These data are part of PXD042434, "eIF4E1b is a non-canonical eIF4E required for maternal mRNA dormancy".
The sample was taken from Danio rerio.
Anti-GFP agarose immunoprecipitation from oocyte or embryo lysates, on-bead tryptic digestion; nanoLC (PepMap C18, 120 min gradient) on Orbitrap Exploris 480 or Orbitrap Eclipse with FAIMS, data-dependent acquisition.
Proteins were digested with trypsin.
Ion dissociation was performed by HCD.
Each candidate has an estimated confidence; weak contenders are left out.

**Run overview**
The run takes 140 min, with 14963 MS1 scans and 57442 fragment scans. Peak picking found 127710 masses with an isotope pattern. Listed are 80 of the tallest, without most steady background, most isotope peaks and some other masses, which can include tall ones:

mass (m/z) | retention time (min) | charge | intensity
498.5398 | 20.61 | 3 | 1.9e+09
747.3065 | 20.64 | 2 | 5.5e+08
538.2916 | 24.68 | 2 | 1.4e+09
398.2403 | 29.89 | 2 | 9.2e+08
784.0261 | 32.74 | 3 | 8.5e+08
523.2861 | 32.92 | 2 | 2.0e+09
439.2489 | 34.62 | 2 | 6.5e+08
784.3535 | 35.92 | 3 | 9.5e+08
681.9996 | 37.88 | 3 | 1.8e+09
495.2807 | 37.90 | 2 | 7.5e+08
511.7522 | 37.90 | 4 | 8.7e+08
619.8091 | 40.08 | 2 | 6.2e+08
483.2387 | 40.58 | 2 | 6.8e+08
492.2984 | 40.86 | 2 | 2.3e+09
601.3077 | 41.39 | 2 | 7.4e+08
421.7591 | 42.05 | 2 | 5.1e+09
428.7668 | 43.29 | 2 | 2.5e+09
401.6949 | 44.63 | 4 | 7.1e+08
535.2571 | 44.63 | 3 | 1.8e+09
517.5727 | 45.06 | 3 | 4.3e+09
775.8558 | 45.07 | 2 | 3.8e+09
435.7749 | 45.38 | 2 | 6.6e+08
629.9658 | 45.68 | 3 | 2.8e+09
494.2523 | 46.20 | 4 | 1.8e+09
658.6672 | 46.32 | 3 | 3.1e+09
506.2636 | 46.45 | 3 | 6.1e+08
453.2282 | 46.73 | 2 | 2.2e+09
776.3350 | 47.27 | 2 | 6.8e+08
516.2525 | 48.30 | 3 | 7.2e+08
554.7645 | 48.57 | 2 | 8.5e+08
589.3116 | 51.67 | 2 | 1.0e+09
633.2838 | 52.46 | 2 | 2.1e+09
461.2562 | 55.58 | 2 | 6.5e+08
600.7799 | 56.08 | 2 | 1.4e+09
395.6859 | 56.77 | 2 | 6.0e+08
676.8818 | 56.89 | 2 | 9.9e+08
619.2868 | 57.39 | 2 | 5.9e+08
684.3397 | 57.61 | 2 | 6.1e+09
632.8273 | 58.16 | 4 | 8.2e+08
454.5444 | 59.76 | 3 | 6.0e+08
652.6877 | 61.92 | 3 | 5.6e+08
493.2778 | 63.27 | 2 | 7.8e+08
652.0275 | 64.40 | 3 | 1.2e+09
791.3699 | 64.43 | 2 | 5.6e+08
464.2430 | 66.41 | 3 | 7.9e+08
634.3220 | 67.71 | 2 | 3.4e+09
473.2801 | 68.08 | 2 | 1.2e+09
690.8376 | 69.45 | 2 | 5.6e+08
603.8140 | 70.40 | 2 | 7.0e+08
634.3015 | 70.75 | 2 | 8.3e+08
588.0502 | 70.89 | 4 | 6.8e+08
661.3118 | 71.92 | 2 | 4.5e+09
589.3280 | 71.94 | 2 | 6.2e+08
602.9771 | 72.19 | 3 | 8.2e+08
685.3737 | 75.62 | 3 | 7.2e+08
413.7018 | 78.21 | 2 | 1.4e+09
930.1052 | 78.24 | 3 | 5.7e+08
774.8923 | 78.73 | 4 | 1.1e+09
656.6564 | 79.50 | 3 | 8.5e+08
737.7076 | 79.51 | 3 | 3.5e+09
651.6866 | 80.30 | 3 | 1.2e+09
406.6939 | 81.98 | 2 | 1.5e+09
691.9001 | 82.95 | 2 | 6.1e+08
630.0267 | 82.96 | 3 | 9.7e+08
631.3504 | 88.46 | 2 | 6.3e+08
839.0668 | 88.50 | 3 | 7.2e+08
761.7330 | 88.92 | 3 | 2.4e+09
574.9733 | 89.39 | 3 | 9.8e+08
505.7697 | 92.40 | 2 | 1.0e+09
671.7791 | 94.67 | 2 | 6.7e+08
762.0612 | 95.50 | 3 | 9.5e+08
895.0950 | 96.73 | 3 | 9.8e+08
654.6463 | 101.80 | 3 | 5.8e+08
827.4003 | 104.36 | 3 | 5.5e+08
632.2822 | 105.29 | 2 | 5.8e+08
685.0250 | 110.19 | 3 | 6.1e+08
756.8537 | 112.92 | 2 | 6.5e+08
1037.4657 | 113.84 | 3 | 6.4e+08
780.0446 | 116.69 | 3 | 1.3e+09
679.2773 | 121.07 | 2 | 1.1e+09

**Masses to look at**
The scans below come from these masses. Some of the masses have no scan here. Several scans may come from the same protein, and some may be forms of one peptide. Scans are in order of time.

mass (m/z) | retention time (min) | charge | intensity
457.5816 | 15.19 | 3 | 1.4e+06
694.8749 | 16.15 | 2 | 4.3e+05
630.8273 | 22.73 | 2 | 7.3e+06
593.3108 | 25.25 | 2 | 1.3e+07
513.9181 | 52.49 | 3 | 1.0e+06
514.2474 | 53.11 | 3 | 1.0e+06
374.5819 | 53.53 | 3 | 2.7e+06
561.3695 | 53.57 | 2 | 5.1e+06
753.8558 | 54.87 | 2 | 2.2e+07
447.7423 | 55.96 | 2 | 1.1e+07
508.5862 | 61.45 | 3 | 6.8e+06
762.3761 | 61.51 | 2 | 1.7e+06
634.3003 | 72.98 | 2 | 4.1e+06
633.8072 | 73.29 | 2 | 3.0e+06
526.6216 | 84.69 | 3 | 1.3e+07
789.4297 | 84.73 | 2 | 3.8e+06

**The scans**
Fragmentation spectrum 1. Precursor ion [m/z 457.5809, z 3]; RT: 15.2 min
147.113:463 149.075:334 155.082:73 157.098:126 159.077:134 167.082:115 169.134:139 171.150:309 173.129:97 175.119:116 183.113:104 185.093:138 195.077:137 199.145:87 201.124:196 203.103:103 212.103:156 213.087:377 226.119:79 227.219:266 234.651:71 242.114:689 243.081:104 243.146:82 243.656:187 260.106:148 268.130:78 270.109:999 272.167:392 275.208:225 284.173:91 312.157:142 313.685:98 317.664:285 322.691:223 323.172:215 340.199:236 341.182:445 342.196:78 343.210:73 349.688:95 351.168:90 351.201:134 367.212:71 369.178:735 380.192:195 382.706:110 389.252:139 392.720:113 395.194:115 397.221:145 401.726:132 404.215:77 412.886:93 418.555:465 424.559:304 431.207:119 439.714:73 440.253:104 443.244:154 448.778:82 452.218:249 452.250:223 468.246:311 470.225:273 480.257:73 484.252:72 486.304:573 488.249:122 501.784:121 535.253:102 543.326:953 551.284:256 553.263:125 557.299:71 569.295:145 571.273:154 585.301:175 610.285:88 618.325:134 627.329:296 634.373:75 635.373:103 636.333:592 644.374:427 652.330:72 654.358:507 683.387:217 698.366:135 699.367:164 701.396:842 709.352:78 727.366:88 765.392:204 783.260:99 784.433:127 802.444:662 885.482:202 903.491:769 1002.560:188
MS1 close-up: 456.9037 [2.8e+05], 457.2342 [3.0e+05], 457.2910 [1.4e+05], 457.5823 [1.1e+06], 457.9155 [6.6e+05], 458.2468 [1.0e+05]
Peaks accounted for: y1 (147.11); y2 (275.21); y3 (389.25); y4 (486.30); y4++ (243.66); y5 (543.33); y5++ (272.17); y6 (644.37); y6++ (322.69); y7 (701.40); y7++ (351.20); y8 (802.44); y8++ (401.73); y9 (903.49); y9++ (452.25); y10 (1002.56); y10++ (501.78); y11++ (557.30); y13++ (636.33); y13+++ (424.56); b2 (157.10); b4 (369.18); b5 (468.25); b6 (569.30); b8 (727.37); y6-H2O++ (313.69); y7-H2O (683.39); y7-H2O++ (342.20); y8-H2O (784.43); y8-H2O++ (392.72); y9-H2O (885.48); y9-H2O++ (443.24); y13-H2O++ (627.33); b4-H2O (351.17); b6-H2O (551.28); b7-H2O (652.33); b8-H2O (709.35); a4 (341.18); a5 (440.25); a8 (699.37); internal-GP (155.08); internal-GT (159.08); internal-VT-CO (173.13); internal-VT-H2O (183.11); internal-TE(-h2o)-CO (185.09); internal-TE(-h2o)-H2O (195.08); internal-VT (201.12); internal-TT (203.10); internal-PN (212.10); internal-TE(-h2o) (213.09); internal-NK (243.15); internal-GTE(-h2o) (270.11); internal-TE(-h2o)V (312.16); internal-PNK (340.20); internal-GPNK (397.22)
Proposed sequence: VGTE(-h2o)VTTGTGPNKK (prob. 65%); else VGT(-h2o)EVTTGTGPNKK (prob. 25%)
The doubt is over which residue is modified.
From: Double-stranded RNA-binding protein Staufen homolog 2 (stau2, Q7ZW47)

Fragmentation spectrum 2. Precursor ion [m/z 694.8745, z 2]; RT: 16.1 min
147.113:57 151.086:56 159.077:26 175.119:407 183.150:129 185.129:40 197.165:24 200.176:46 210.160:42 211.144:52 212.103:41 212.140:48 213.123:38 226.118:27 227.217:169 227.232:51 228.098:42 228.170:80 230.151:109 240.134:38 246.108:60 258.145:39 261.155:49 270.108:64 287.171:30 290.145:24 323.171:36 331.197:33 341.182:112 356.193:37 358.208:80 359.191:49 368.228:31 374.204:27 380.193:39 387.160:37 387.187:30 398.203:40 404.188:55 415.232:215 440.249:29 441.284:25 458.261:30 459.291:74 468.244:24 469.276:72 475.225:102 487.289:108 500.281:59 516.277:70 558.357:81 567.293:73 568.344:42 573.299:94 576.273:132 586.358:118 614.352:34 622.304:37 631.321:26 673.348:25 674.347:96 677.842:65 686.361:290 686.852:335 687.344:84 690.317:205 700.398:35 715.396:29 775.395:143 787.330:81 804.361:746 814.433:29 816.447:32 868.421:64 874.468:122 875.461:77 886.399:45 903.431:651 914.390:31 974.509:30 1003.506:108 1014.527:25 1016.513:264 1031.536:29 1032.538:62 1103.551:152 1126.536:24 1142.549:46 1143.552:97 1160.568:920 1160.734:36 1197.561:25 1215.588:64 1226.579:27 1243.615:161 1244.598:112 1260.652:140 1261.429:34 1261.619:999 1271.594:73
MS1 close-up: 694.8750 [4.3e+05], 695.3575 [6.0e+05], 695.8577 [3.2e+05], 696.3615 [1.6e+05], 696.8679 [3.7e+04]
Peaks accounted for: y1 (147.11); y2 (261.16); y3 (358.21); y4 (415.23); y5 (516.28); y6 (573.30); y7 (674.35); y8 (775.40); y9 (874.47); y10 (1003.51); y13 (1260.65); b2 (228.17); b6 (614.35); b7 (715.40); b8 (816.45); b10 (974.51); b11 (1031.54); y3-NH3 (341.18); y4-NH3 (398.20); y12-H2O (1143.55); y13-NH3 (1243.62); b2-H2O (210.16); b2-NH3 (211.14); b4-H2O (368.23); a2 (200.18); a6 (586.36); parent-NH3++ (686.36); internal-VGT-H2O (240.13); internal-VGT (258.15); internal-VTTG (359.19); internal-VGTE (387.19)
Proposed sequence: KVGTEVTTGTGPNK (prob. 99%)
From: Double-stranded RNA-binding protein Staufen homolog 2 (stau2, Q7ZW47)

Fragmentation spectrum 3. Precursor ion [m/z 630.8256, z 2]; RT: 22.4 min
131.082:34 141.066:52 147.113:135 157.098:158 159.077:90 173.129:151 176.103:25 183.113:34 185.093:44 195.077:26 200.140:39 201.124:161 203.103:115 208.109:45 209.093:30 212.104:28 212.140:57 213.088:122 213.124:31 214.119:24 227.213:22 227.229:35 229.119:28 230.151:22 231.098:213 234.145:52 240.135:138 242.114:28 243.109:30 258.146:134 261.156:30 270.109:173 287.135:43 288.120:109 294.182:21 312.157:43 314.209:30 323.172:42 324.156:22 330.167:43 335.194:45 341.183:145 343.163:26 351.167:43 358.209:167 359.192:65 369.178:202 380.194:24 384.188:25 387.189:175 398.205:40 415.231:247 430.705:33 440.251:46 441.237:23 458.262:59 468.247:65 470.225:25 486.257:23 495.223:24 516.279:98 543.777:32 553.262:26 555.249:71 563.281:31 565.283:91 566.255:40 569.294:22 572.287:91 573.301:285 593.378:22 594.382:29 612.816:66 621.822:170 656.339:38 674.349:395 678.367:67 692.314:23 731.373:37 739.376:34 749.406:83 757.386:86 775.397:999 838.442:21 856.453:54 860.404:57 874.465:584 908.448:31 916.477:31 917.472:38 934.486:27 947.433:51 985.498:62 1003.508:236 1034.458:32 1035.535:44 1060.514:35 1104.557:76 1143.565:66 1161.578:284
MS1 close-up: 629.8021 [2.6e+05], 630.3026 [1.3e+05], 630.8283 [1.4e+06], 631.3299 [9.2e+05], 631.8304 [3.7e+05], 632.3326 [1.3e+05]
Against scan 2, the neutral mass is about 128.10 Da lighter. The peaks in common include scan 2's y3, y4, y5, y6, y7, y8, y9 and y10. Shifted by that mass: scan 2's b6 to 486.26 (b5 here).
Peaks accounted for: y1 (147.11); y2 (261.16); y3 (358.21); y4 (415.23); y5 (516.28); y6 (573.30); y7 (674.35); y8 (775.40); y9 (874.47); y10 (1003.51); y11 (1104.56); y12 (1161.58); b2 (157.10); b3 (258.15); b4 (387.19); b5 (486.26); y3-NH3 (341.18); y4-NH3 (398.21); y7-H2O (656.34); y8-H2O (757.39); y9-H2O (856.45); y10-H2O (985.50); y11-H2O++ (543.78); y12-H2O (1143.57); y12-H2O++ (572.29); b3-H2O (240.14); b4-H2O (369.18); b5-H2O (468.25); b6-H2O (569.29); a3 (230.15); a4 (359.19); a5 (458.26); parent-H2O++ (621.82); internal-GT-CO (131.08); internal-GT-H2O (141.07); internal-GT (159.08); internal-VT-CO (173.13); internal-VT-H2O (183.11); internal-TT-H2O (185.09); internal-VT (201.12); internal-TT (203.10); internal-PN (212.10); internal-TE-H2O (213.09); internal-EV (229.12); internal-TE (231.10); internal-GTE-H2O (270.11); internal-GTE (288.12); internal-TEV-H2O (312.16); internal-TEV (330.17)
Proposed sequence: VGTEVTTGTGPNK (prob. 99%)
From: Double-stranded RNA-binding protein Staufen homolog 2 (stau2, Q7ZW47)
Apparently also in the isolation window: QPTGQAITETSK, 2+, precursor 630.83. Ions: y2 (234.15); y3 (335.19); b4 (384.19); y5 (565.28); y6 (678.37); y7 (749.41); y9 (934.49); y10 (1035.54)

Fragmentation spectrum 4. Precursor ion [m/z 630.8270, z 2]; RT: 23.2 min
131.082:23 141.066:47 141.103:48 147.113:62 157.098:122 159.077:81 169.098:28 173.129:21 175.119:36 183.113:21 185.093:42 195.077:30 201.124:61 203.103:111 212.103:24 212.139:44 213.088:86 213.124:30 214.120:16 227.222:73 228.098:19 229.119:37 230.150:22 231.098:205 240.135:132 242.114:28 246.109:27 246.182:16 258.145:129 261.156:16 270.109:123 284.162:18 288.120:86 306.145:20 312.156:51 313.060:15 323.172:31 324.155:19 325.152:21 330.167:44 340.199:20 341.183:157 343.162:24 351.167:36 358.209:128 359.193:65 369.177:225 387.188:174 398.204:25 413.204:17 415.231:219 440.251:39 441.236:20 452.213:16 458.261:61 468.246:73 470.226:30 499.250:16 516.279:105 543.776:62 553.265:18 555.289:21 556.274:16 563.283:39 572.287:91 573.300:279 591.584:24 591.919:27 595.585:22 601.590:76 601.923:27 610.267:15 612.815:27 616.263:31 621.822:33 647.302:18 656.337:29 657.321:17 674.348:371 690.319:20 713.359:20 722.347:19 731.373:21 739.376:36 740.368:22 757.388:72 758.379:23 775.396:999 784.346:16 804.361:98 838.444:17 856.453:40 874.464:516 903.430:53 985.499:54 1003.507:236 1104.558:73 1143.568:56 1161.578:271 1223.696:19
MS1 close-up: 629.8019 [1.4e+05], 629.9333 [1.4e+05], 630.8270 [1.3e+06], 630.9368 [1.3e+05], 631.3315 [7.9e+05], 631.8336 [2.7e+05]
The same precursor as scan 3. Shared peaks include that scan's y5, y6, y7, y8, y9, y10, y11 and y12.
Peaks accounted for: y1 (147.11); y2 (261.16); y3 (358.21); y4 (415.23); y5 (516.28); y6 (573.30); y7 (674.35); y8 (775.40); y9 (874.46); y10 (1003.51); y11 (1104.56); y12 (1161.58); b2 (157.10); b3 (258.15); b4 (387.19); y3-H2O (340.20); y3-NH3 (341.18); y4-NH3 (398.20); y5-NH3 (499.25); y6-H2O (555.29); y6-NH3 (556.27); y7-H2O (656.34); y7-NH3 (657.32); y8-H2O (757.39); y9-H2O (856.45); y10-H2O (985.50); y11-H2O++ (543.78); y12-H2O (1143.57); y12-H2O++ (572.29); b3-H2O (240.14); b4-H2O (369.18); b5-H2O (468.25); a3 (230.15); a4 (359.19); parent-H2O++ (621.82); internal-GT-CO (131.08); internal-GT-H2O (141.07); internal-GT (159.08); internal-VT-CO (173.13); internal-VT-H2O (183.11); internal-TT-H2O (185.09); internal-VT (201.12); internal-TT (203.10); internal-PN (212.10); internal-TE-H2O (213.09); internal-EV (229.12); internal-TE (231.10); internal-GTE-H2O (270.11); internal-GTE (288.12); internal-TEV-H2O (312.16); internal-TEV (330.17)
Proposed sequence: VGTEVTTGTGPNK (prob. 99%)
From: Double-stranded RNA-binding protein Staufen homolog 2 (stau2, Q7ZW47)

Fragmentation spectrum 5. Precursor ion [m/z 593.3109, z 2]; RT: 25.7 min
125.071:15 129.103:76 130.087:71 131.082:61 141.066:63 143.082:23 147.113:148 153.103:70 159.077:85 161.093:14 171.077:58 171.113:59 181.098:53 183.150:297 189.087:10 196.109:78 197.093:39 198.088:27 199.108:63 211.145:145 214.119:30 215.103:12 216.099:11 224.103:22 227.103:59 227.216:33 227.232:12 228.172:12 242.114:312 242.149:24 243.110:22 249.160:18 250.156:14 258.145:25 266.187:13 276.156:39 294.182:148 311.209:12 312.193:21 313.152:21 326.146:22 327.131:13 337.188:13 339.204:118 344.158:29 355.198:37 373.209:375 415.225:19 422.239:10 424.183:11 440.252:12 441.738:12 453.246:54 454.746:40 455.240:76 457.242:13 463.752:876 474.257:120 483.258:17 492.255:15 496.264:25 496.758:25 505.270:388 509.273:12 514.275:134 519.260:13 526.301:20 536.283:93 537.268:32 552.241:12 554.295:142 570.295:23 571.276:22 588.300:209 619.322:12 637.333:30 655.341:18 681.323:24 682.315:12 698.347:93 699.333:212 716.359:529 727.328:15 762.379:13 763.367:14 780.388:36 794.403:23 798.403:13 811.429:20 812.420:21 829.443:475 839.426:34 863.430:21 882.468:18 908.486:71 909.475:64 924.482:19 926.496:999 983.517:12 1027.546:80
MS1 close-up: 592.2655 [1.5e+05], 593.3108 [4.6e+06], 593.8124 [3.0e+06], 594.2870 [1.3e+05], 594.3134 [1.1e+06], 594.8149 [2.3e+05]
Peaks accounted for: y1 (147.11); y2 (276.16); y3 (373.21); y4 (474.26); y5 (588.30); y6 (716.36); y7 (829.44); y7++ (415.23); y8 (926.50); y8++ (463.75); y9 (1027.55); y9++ (514.28); b2 (159.08); y1-H2O (129.10); y1-NH3 (130.09); y2-H2O (258.15); y3-H2O (355.20); y5-H2O (570.30); y5-NH3 (571.28); y6-H2O (698.35); y6-NH3 (699.33); y7-H2O (811.43); y7-NH3 (812.42); y8-H2O (908.49); y8-NH3 (909.48); y8-H2O++ (454.75); y8-NH3++ (455.24); y9-H2O++ (505.27); b2-H2O (141.07); b3-H2O (242.11); a2 (131.08); internal-ST-CO (161.09); internal-ST-H2O (171.08); internal-TP-CO (171.11); internal-TP-H2O (181.10); internal-PL-CO (183.15); internal-ST (189.09); internal-NT-H2O (198.09); internal-TP (199.11); internal-PL (211.15); internal-NT (216.10); internal-PE (227.10); internal-LQ (242.15); internal-QN (243.11); internal-TPL-H2O (294.18); internal-TPL (312.19); internal-NTP (313.15); internal-QNT-H2O (326.15); internal-PLQ (339.20); internal-QNT (344.16); internal-TPLQ (440.25); internal-PLQN (453.25); internal-LQNT (457.24); internal-PLQNT (554.30)
Proposed sequence: ASTPLQNTPEK (prob. 99%)
From: Double-stranded RNA-binding protein Staufen homolog 2 (stau2, Q7ZW47)

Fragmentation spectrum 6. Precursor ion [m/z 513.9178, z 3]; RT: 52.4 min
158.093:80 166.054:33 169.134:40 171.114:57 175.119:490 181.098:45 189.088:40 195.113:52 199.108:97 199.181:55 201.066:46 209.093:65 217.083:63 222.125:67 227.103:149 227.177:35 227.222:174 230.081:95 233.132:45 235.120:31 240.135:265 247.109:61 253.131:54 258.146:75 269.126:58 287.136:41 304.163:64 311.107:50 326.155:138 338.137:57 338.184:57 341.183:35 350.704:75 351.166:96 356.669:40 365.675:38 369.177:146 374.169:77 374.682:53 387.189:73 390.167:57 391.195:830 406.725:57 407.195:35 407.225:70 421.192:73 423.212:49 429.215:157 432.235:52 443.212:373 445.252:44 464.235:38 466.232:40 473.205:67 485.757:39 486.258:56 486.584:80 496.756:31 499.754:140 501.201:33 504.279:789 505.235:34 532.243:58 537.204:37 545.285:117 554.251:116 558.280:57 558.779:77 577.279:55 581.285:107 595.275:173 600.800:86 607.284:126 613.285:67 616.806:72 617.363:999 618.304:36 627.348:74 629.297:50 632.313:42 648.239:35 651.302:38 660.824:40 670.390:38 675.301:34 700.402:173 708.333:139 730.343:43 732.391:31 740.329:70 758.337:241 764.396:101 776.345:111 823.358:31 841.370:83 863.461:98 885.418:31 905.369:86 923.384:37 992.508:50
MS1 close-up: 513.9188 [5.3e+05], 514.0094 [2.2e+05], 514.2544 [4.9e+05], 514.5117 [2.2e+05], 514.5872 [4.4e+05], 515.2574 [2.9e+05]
Peaks accounted for: y1 (175.12); y2 (304.16); y3 (391.20); y4 (504.28); y5 (617.36); y6 (764.40); y7++ (464.24); y9++ (577.28); b2 (258.15); b3 (387.19); b5 (613.29); b6 (776.35); b7 (923.38); y1-NH3 (158.09); y2-NH3 (287.14); y3-NH3 (374.17); y6-CH4SO (700.40); y7-CH4SO (863.46); y7-CH4SO++ (432.24); y8-CH4SO (992.51); y9-CH4SO++ (545.29); b2-H2O (240.14); b3-H2O (369.18); b4-H2O (466.23); b5-H2O (595.28); b6-H2O (758.34); b7-H2O (905.37); internal-SE-CO (189.09); internal-EP-CO (199.11); internal-LL-CO (199.18); internal-EP-H2O (209.09); internal-SE (217.08); internal-EP (227.10); internal-LL (227.18); internal-YM(ox) (311.11); internal-PEY (390.17); internal-PEYM(ox) (537.20)
Proposed sequence: EKEPEYM(ox)LLSER (prob. 99%)
From: Double-stranded RNA-binding protein Staufen homolog 2 (stau2, Q7ZW47)

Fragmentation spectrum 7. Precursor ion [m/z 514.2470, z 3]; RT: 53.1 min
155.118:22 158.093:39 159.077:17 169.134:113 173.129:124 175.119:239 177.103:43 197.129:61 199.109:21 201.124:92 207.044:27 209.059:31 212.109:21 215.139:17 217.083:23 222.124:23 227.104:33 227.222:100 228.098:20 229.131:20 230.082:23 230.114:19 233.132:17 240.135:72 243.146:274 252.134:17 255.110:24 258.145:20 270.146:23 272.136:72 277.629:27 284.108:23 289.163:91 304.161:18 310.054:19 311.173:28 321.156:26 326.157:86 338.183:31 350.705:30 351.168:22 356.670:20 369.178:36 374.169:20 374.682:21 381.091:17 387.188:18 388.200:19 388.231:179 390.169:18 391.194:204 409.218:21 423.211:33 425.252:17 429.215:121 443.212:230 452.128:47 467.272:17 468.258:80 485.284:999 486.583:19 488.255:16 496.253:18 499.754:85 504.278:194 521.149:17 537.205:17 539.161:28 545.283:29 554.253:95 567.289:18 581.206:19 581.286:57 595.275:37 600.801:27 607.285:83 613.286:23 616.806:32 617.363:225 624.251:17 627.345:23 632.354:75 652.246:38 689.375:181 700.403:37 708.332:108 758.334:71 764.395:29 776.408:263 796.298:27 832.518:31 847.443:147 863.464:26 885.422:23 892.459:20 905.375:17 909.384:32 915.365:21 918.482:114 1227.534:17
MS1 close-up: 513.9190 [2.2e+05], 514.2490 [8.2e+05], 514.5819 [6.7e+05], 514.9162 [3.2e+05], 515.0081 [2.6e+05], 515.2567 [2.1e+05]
Peaks accounted for: y1 (175.12); y2 (304.16); y3 (391.19); y4 (504.28); y5 (617.36); y6 (764.40); b2 (258.15); b3 (387.19); b5 (613.29); y1-NH3 (158.09); y3-NH3 (374.17); y6-CH4SO (700.40); y7-CH4SO (863.46); b2-H2O (240.14); b3-H2O (369.18); b5-H2O (595.28); b6-H2O (758.33); b7-H2O (905.38)
Proposed sequence: EKEPEYM(ox)LLSER picked at isotope +1 (prob. 90%)
From: Double-stranded RNA-binding protein Staufen homolog 2 (stau2, Q7ZW47)

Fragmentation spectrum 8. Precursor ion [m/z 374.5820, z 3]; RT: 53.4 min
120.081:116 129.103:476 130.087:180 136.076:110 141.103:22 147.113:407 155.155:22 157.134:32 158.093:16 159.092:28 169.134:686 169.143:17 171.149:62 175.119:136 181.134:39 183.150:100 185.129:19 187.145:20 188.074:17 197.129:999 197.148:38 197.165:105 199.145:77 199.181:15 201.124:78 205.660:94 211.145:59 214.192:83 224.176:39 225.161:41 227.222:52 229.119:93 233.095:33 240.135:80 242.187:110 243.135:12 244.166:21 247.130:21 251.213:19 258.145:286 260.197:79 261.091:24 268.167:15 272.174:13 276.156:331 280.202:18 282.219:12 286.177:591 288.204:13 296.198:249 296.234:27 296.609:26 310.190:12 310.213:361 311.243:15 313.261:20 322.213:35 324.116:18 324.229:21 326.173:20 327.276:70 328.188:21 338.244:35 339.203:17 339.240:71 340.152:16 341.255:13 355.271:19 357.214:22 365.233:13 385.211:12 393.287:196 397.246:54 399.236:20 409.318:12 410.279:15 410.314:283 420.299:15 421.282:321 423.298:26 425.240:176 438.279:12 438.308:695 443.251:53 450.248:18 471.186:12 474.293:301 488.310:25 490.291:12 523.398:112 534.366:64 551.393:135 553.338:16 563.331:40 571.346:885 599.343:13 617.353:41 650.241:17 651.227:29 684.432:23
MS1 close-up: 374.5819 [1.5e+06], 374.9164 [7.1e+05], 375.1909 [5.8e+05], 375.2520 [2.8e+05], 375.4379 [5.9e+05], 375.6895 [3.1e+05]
Peaks accounted for: y1 (147.11); y2 (276.16); y4 (474.29); y5 (571.35); y5++ (286.18); y6 (684.43); b2 (242.19); b3 (339.24); b4 (438.31); b5 (551.39); y1-H2O (129.10); y1-NH3 (130.09); y2-H2O (258.15); y3-H2O (357.21); y5-H2O (553.34); b2-H2O (224.18); b2-NH3 (225.16); b3-NH3 (322.21); b4-H2O (420.30); b4-NH3 (421.28); b4-NH3++ (211.15); b5-NH3 (534.37); a2 (214.19); a3 (311.24); a4 (410.31); a5 (523.40); internal-PV-CO (169.13); internal-VV-CO (171.15); internal-PV (197.13); internal-VV (199.15); internal-VE-CO (201.12); internal-VE (229.12); internal-PVV (296.20); internal-LPV (310.21); internal-VVE (328.19); internal-LPVL (423.30); internal-PVVE (425.24)
Proposed sequence: KLPVLPVVEK (prob. 99%)
From: Double-stranded RNA-binding protein Staufen homolog 2 (stau2, Q7ZW47)

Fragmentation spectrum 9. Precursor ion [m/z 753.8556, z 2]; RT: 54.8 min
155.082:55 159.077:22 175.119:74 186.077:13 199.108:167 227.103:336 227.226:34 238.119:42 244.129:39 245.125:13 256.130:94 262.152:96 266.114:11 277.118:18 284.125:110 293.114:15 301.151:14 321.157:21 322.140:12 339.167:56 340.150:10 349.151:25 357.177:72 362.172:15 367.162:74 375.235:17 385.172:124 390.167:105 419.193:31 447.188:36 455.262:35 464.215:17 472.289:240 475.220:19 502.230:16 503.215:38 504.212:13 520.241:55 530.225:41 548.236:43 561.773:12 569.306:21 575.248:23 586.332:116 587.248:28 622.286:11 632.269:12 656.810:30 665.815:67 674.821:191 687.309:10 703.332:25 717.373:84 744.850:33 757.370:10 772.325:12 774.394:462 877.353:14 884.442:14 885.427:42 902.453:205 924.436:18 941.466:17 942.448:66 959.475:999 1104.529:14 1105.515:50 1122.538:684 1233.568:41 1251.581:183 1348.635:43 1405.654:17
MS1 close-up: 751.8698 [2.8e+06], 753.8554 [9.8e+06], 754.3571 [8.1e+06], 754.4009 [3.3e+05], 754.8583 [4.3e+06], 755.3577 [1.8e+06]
Peaks accounted for: y1 (175.12); y2 (262.15); y3 (375.24); y4 (472.29); y5 (586.33); y6 (717.37); y7 (774.39); y8 (902.45); y9 (959.48); y10 (1122.54); y10++ (561.77); y11 (1251.58); y12 (1348.64); y12++ (674.82); y13 (1405.65); y13++ (703.33); b2 (159.08); b3 (256.13); b4 (385.17); b5 (548.24); y2-NH3 (245.13); y4-NH3 (455.26); y5-NH3 (569.31); y7-NH3 (757.37); y8-H2O (884.44); y8-NH3 (885.43); y9-H2O (941.47); y9-NH3 (942.45); y10-H2O (1104.53); y10-NH3 (1105.52); y11-H2O (1233.57); y12-H2O++ (665.82); b3-H2O (238.12); b4-H2O (367.16); b5-H2O (530.23); b6-H2O (587.25); b8-H2O (772.33); a4 (357.18); a5 (520.24); parent-H2O++ (744.85); internal-GP (155.08); internal-PE-CO (199.11); internal-PE (227.10); internal-GPE-H2O (266.11); internal-GPE (284.13); internal-EY (293.11); internal-YGQ (349.15); internal-PEY (390.17); internal-GPEY (447.19); internal-PEYGQ (575.25); internal-PEYGQG (632.27)
Proposed sequence: TGPEYGQGMNPISR (prob. 99%)
From: Double-stranded RNA-binding protein Staufen homolog 2 (stau2, Q7ZW47)

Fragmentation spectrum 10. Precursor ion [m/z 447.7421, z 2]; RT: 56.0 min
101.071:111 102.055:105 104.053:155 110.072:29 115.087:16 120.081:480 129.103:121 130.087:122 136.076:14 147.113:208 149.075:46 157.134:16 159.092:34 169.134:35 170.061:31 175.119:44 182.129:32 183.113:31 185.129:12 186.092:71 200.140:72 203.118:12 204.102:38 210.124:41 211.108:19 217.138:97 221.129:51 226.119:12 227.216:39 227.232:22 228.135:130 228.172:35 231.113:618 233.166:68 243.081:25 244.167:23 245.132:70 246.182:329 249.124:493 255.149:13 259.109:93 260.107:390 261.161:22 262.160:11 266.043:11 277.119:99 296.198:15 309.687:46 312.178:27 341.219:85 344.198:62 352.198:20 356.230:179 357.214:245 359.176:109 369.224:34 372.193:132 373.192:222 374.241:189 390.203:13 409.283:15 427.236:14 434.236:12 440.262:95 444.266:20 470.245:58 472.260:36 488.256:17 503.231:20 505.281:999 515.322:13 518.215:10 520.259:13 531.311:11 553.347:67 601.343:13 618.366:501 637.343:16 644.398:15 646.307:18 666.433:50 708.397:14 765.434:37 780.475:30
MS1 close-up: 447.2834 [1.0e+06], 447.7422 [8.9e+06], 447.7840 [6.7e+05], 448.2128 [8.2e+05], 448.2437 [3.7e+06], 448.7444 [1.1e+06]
Peaks accounted for: y1 (147.11); y2 (246.18); y3 (374.24); y4 (505.28); y5 (618.37); y5++ (309.69); y6 (765.43); b2 (277.12); b3 (390.20); y1-H2O (129.10); y1-NH3 (130.09); y2-H2O (228.17); y3-H2O (356.23); y3-NH3 (357.21); y4-NH3 (488.26); y5-NH3 (601.34); b2-H2O (259.11); b3-H2O (372.19); b4-H2O (503.23); a1 (102.06); a2 (249.12); internal-QV-CO (200.14); internal-IM-CO (217.14); internal-QV (228.14); internal-FI-CO (233.17); internal-IM (245.13); internal-MQ (260.11); internal-FI (261.16); internal-MQV (359.18); internal-IMQ (373.19); internal-IMQV (472.26); internal-FIMQ (520.26); Imm-Q (101.07); Imm-M (104.05); Imm-F (120.08)
Proposed sequence: EFIMQVK (prob. 99%)
From: Double-stranded RNA-binding protein Staufen homolog 2 (stau2, Q7ZW47)

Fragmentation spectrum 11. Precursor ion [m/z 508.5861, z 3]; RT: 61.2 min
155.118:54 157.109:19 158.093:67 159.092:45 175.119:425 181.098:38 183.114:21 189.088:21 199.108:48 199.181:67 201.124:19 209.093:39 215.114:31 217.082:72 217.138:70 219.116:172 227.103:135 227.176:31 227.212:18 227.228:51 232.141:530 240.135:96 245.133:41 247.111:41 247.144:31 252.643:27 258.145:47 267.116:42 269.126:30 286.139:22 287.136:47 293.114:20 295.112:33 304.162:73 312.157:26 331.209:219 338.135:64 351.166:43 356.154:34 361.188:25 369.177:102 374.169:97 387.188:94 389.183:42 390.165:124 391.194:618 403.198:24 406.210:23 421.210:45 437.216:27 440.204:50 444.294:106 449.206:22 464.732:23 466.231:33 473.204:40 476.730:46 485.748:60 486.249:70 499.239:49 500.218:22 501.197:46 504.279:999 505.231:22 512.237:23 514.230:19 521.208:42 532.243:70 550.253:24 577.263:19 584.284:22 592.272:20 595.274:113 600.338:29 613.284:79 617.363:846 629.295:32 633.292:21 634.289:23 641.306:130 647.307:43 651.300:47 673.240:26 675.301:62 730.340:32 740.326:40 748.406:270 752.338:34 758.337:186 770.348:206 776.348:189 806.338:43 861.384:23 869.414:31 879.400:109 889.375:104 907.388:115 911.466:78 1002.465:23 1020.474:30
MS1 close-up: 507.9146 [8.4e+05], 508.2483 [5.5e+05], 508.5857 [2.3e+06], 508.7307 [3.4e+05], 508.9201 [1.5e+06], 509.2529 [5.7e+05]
Compared with scan 6, the neutral mass is about 16.00 Da lighter. The peaks in common include that scan's b3, b5, b6, y1, y2, y3, y4 and y5. Moved by the same mass: scan 6's b7 to 907.39, y6 to 748.41.
Peaks accounted for: y1 (175.12); y2 (304.16); y3 (391.19); y4 (504.28); y4++ (252.64); y5 (617.36); y6 (748.41); y7 (911.47); b2 (258.15); b3 (387.19); b5 (613.28); b6 (776.35); b7 (907.39); b8 (1020.47); y1-H2O (157.11); y1-NH3 (158.09); y2-NH3 (287.14); y3-NH3 (374.17); y5-NH3 (600.34); b2-H2O (240.14); b3-H2O (369.18); b4-H2O (466.23); b5-H2O (595.27); b6-H2O (758.34); b7-H2O (889.38); b8-H2O (1002.47); a7 (879.40); internal-LS-H2O (183.11); internal-SE-CO (189.09); internal-EP-CO (199.11); internal-LL-CO (199.18); internal-LS (201.12); internal-EP-H2O (209.09); internal-SE (217.08); internal-ML-CO (217.14); internal-EP (227.10); internal-LL (227.18); internal-ML (245.13); internal-YM-CO (267.12); internal-EY (293.11); internal-YM (295.11); internal-PEY (390.17); internal-PEYM (521.21); internal-PEYML (634.29)
Proposed sequence: EKEPEYMLLSER (prob. 99%)
From: Double-stranded RNA-binding protein Staufen homolog 2 (stau2, Q7ZW47)

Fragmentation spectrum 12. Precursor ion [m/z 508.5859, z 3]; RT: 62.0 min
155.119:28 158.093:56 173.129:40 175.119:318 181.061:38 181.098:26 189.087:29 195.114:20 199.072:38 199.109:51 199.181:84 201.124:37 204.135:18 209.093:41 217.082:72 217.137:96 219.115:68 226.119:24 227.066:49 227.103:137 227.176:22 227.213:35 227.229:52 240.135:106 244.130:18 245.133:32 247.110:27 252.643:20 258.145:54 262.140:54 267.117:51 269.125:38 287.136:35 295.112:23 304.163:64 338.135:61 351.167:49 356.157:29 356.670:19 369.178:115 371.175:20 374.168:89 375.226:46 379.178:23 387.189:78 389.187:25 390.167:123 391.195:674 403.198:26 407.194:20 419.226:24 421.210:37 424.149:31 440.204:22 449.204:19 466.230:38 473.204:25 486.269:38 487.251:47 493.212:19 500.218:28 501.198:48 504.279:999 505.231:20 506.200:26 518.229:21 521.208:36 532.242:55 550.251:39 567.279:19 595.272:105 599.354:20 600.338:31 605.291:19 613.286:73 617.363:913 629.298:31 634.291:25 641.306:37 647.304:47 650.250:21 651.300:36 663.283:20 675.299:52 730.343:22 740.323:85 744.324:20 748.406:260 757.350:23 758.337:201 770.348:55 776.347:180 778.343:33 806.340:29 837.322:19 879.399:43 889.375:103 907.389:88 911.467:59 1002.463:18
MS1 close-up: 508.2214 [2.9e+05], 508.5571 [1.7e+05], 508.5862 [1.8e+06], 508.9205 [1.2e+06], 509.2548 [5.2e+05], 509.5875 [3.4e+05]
Same precursor as scan 11. Shared peaks include scan 11's y1, y2, y3, y4, y4++, y5, y6 and y7.
Peaks accounted for: y1 (175.12); y2 (304.16); y3 (391.20); y4 (504.28); y4++ (252.64); y5 (617.36); y6 (748.41); y7 (911.47); b2 (258.15); b3 (387.19); b5 (613.29); b6 (776.35); b7 (907.39); b9++ (567.28); y1-NH3 (158.09); y2-NH3 (287.14); y3-NH3 (374.17); y4-H2O (486.27); y4-NH3 (487.25); y4-NH3++ (244.13); y5-H2O (599.35); y5-NH3 (600.34); b2-H2O (240.14); b3-H2O (369.18); b4-H2O (466.23); b5-H2O (595.27); b6-H2O (758.34); b7-H2O (889.38); b8-H2O (1002.46); a7 (879.40); internal-LS-CO (173.13); internal-SE-CO (189.09); internal-SE-H2O (199.07); internal-EP-CO (199.11); internal-LL-CO (199.18); internal-LS (201.12); internal-EP-H2O (209.09); internal-SE (217.08); internal-ML-CO (217.14); internal-EP (227.10); internal-LL (227.18); internal-ML (245.13); internal-YM-CO (267.12); internal-YM (295.11); internal-PEY (390.17); internal-PEYM (521.21); internal-PEYML (634.29)
Proposed sequence: EKEPEYMLLSER (prob. 99%)
From: Double-stranded RNA-binding protein Staufen homolog 2 (stau2, Q7ZW47)

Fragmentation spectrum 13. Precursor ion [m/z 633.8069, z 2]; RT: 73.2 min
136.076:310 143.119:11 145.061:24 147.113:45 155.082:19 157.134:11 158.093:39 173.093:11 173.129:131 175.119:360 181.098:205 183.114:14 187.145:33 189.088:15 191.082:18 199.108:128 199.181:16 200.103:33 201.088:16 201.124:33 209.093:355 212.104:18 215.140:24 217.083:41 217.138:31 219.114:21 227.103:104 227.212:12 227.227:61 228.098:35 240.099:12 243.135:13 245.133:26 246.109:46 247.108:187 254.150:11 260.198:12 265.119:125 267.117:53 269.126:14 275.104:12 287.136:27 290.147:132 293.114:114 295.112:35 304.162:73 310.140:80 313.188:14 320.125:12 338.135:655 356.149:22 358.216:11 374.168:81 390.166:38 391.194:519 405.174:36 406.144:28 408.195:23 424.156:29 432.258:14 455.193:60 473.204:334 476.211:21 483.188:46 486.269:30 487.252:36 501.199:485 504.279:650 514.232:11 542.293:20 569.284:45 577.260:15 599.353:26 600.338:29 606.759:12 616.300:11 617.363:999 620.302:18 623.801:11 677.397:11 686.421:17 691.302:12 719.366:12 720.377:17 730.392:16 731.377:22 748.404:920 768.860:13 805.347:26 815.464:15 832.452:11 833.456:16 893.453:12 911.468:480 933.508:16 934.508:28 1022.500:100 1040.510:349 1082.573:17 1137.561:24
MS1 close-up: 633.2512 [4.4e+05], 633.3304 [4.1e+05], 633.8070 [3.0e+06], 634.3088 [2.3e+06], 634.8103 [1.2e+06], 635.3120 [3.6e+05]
Against scan 12, the neutral mass is about 257.14 Da lighter. Shared peaks include scan 12's y1, y2, y3, y4, y5, y6 and y7. Shifted by that mass: that scan's b5 to 356.15 (b3 here).
Peaks accounted for: y1 (175.12); y2 (304.16); y3 (391.19); y4 (504.28); y5 (617.36); y6 (748.40); y7 (911.47); y8 (1040.51); y9 (1137.56); y9++ (569.28); b2 (227.10); b3 (356.15); y1-NH3 (158.09); y2-NH3 (287.14); y3-NH3 (374.17); y4-H2O (486.27); y4-NH3 (487.25); y5-H2O (599.35); y5-NH3 (600.34); y6-H2O (730.39); y6-NH3 (731.38); y7-H2O (893.45); y8-H2O (1022.50); b2-H2O (209.09); b3-H2O (338.14); b4-H2O (501.20); a2 (199.11); internal-LS-CO (173.13); internal-LS-H2O (183.11); internal-SE-CO (189.09); internal-LS (201.12); internal-SE (217.08); internal-ML-CO (217.14); internal-ML (245.13); internal-EY-CO (265.12); internal-YM-CO (267.12); internal-EY-H2O (275.10); internal-EY (293.11); internal-YM (295.11); internal-MLL (358.22); internal-PEY (390.17); internal-EYM-H2O (406.14); internal-YML (408.20); internal-EYM (424.16); Imm-Y (136.08)
Proposed sequence: EPEYMLLSER (prob. 99%)
From: Double-stranded RNA-binding protein Staufen homolog 2 (stau2, Q7ZW47)

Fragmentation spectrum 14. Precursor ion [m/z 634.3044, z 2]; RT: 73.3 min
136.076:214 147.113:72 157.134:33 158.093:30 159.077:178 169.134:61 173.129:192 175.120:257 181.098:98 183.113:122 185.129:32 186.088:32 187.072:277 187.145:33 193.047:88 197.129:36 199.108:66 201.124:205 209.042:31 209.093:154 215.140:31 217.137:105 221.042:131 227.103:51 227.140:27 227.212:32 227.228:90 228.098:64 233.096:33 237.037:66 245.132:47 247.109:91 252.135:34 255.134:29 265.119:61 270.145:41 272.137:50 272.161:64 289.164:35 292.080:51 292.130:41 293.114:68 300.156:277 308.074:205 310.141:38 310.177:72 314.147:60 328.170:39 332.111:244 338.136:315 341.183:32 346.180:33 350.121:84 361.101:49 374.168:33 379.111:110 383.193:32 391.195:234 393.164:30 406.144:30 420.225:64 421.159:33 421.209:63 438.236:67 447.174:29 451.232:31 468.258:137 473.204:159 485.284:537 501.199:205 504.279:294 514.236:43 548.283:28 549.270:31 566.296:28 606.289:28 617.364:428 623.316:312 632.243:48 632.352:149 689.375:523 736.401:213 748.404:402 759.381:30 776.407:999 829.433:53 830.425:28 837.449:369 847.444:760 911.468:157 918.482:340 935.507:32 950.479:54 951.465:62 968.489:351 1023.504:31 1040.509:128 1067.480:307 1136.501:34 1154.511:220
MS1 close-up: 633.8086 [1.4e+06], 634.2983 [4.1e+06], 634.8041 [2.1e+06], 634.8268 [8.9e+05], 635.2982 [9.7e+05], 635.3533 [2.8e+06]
Peaks accounted for: y1 (175.12); y3 (391.20); y4 (504.28); y5 (617.36); y6 (748.40); y7 (911.47); y8 (1040.51); b2 (227.10); y1-NH3 (158.09); y3-NH3 (374.17); b2-H2O (209.09); b3-H2O (338.14); b4-H2O (501.20); b5-H2O (632.24); a2 (199.11); Imm-Y (136.08)
Proposed sequence: EPEYMLLSER picked at isotope +1 (prob. 90%)
From: Double-stranded RNA-binding protein Staufen homolog 2 (stau2, Q7ZW47)

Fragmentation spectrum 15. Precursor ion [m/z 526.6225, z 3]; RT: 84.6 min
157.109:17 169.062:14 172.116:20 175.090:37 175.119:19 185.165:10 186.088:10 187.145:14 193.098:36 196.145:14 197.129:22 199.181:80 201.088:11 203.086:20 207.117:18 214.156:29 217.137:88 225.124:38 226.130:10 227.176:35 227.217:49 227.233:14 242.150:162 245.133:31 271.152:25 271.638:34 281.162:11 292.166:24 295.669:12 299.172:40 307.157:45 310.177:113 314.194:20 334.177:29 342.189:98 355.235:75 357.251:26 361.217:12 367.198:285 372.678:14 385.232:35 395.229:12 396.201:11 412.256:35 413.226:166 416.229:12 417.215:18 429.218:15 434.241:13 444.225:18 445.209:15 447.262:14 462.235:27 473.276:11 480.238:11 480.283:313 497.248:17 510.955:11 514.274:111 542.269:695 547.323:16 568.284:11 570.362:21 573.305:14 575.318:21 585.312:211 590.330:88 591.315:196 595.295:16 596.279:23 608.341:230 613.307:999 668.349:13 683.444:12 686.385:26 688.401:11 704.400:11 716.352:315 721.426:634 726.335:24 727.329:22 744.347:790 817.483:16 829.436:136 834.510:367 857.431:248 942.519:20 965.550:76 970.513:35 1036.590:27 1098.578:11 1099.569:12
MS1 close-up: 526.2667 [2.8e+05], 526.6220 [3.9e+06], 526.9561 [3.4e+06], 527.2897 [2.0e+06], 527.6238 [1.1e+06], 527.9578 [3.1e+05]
Peaks accounted for: y2 (310.18); y3 (367.20); y4 (480.28); y5 (608.34); y6 (721.43); y6++ (361.22); y7 (834.51); y8 (965.55); y9 (1036.59); b2 (271.15); b3 (342.19); b4 (413.23); b4++ (207.12); b5 (542.27); b5++ (271.64); b6 (613.31); b6++ (307.16); b7 (744.35); b7++ (372.68); b8 (857.43); b8++ (429.22); b9 (970.51); b10 (1098.58); y2-H2O (292.17); y5-NH3 (591.32); y6-NH3 (704.40); y7-NH3 (817.48); b4-NH3 (396.20); b6-H2O (595.30); b6-NH3 (596.28); b7-H2O (726.34); a3 (314.19); a4 (385.23); a5 (514.27); a6 (585.31); a7 (716.35); a8 (829.44); a9 (942.52); internal-AM-CO (175.09); internal-NA (186.09); internal-LL-CO (199.18); internal-AE (201.09); internal-AM (203.09); internal-LQ-CO (214.16); internal-ML-CO (217.14); internal-LL (227.18); internal-LQ (242.15); internal-ML (245.13); internal-QLG (299.17); internal-LGY (334.18); internal-LLQ (355.24); internal-LQLG (412.26); internal-EAML (445.21); internal-QLGY (462.24)
Proposed sequence: RNAAEAMLLQLGYK (prob. 99%)
From: Double-stranded RNA-binding protein Staufen homolog 2 (stau2, Q7ZW47)

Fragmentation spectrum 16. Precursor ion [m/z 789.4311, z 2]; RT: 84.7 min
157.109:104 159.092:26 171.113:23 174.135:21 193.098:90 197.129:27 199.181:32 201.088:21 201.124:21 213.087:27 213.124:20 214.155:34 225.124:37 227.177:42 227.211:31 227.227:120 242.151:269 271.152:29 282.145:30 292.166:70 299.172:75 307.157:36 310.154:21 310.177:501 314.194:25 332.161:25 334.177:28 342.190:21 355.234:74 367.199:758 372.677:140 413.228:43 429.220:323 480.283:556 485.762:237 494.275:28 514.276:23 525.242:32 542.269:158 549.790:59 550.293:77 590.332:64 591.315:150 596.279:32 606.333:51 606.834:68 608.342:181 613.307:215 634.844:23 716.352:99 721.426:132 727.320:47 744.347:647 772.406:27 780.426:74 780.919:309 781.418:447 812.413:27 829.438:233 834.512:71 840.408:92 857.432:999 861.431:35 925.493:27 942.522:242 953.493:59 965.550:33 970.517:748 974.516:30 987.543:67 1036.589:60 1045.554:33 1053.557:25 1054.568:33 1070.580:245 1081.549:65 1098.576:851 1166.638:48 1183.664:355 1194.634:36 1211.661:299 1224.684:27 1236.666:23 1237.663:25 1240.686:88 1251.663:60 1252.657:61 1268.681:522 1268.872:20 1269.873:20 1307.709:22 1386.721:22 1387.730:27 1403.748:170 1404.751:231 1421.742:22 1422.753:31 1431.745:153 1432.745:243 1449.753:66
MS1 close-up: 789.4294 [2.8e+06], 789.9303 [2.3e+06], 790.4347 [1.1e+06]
Same neutral mass as scan 15, in a different charge state and at about the same time. The peaks in common include scan 15's y2, y3, y4, y5, y6, y7, y8 and y9.
Peaks accounted for: y2 (310.18); y3 (367.20); y4 (480.28); y5 (608.34); y6 (721.43); y7 (834.51); y8 (965.55); y9 (1036.59); y11 (1236.67); y12 (1307.71); y13 (1421.74); b2 (271.15); b3 (342.19); b4 (413.23); b5 (542.27); b6 (613.31); b7 (744.35); b7++ (372.68); b8 (857.43); b8++ (429.22); b9 (970.52); b9++ (485.76); b10 (1098.58); b10++ (549.79); b11 (1211.66); b11++ (606.33); b12 (1268.68); b12++ (634.84); b13 (1431.75); y2-H2O (292.17); y5-NH3 (591.32); y13-H2O (1403.75); b5-NH3 (525.24); b6-NH3 (596.28); b7-NH3 (727.32); b8-NH3 (840.41); b9-NH3 (953.49); b10-NH3 (1081.55); b11-NH3 (1194.63); b12-NH3 (1251.66); a3 (314.19); a5 (514.28); a7 (716.35); a8 (829.44); a9 (942.52); a10 (1070.58); a11 (1183.66); a12 (1240.69); parent-H2O++ (780.43); parent-NH3++ (780.92); internal-LG (171.11); internal-LL-CO (199.18); internal-AE (201.09); internal-LQ-CO (214.16); internal-LL (227.18); internal-LQ (242.15); internal-QLG (299.17); internal-LGY (334.18); internal-LLQ (355.23); b10++ iso1 (550.29); b11++ iso1 (606.83); parent-NH3++ iso1 (781.42); y11 iso1 (1237.66); b12-NH3 iso1 (1252.66); y13-H2O iso1 (1404.75); y13 iso1 (1422.75); b13 iso1 (1432.75)
Proposed sequence: RNAAEAMLLQLGYK (prob. 99%)
From: Double-stranded RNA-binding protein Staufen homolog 2 (stau2, Q7ZW47)

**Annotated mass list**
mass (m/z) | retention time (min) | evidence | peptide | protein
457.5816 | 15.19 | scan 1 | VGTE(-h2o)VTTGTGPNKK (site uncertain) | stau2
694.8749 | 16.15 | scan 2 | KVGTEVTTGTGPNK | stau2
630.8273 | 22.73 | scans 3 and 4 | VGTEVTTGTGPNK | stau2
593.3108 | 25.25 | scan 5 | ASTPLQNTPEK | stau2
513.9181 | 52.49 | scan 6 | EKEPEYM(ox)LLSER | stau2
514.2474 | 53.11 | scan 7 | EKEPEYM(ox)LLSER picked at isotope +1 | stau2
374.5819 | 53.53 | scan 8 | KLPVLPVVEK | stau2
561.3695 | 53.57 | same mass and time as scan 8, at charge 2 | KLPVLPVVEK | stau2
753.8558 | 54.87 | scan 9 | TGPEYGQGMNPISR | stau2
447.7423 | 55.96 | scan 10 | EFIMQVK | stau2
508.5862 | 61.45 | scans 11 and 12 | EKEPEYMLLSER | stau2
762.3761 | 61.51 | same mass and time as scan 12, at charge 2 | EKEPEYMLLSER | stau2
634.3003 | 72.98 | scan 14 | EPEYMLLSER picked at isotope +1 | stau2
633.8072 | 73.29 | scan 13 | EPEYMLLSER | stau2
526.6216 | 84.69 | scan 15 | RNAAEAMLLQLGYK | stau2
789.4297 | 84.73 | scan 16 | RNAAEAMLLQLGYK | stau2

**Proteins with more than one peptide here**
- Scans 1, 2, 3, 4, 5, 6, 7, 8, 9, 10, 11, 12, 13, 14, 15 and 16: 10 peptides of Double-stranded RNA-binding protein Staufen homolog 2 (stau2, Q7ZW47). These scans cover residues 274-283, 298-311, 321-332, 339-359 and 363-387 of its 606 residues.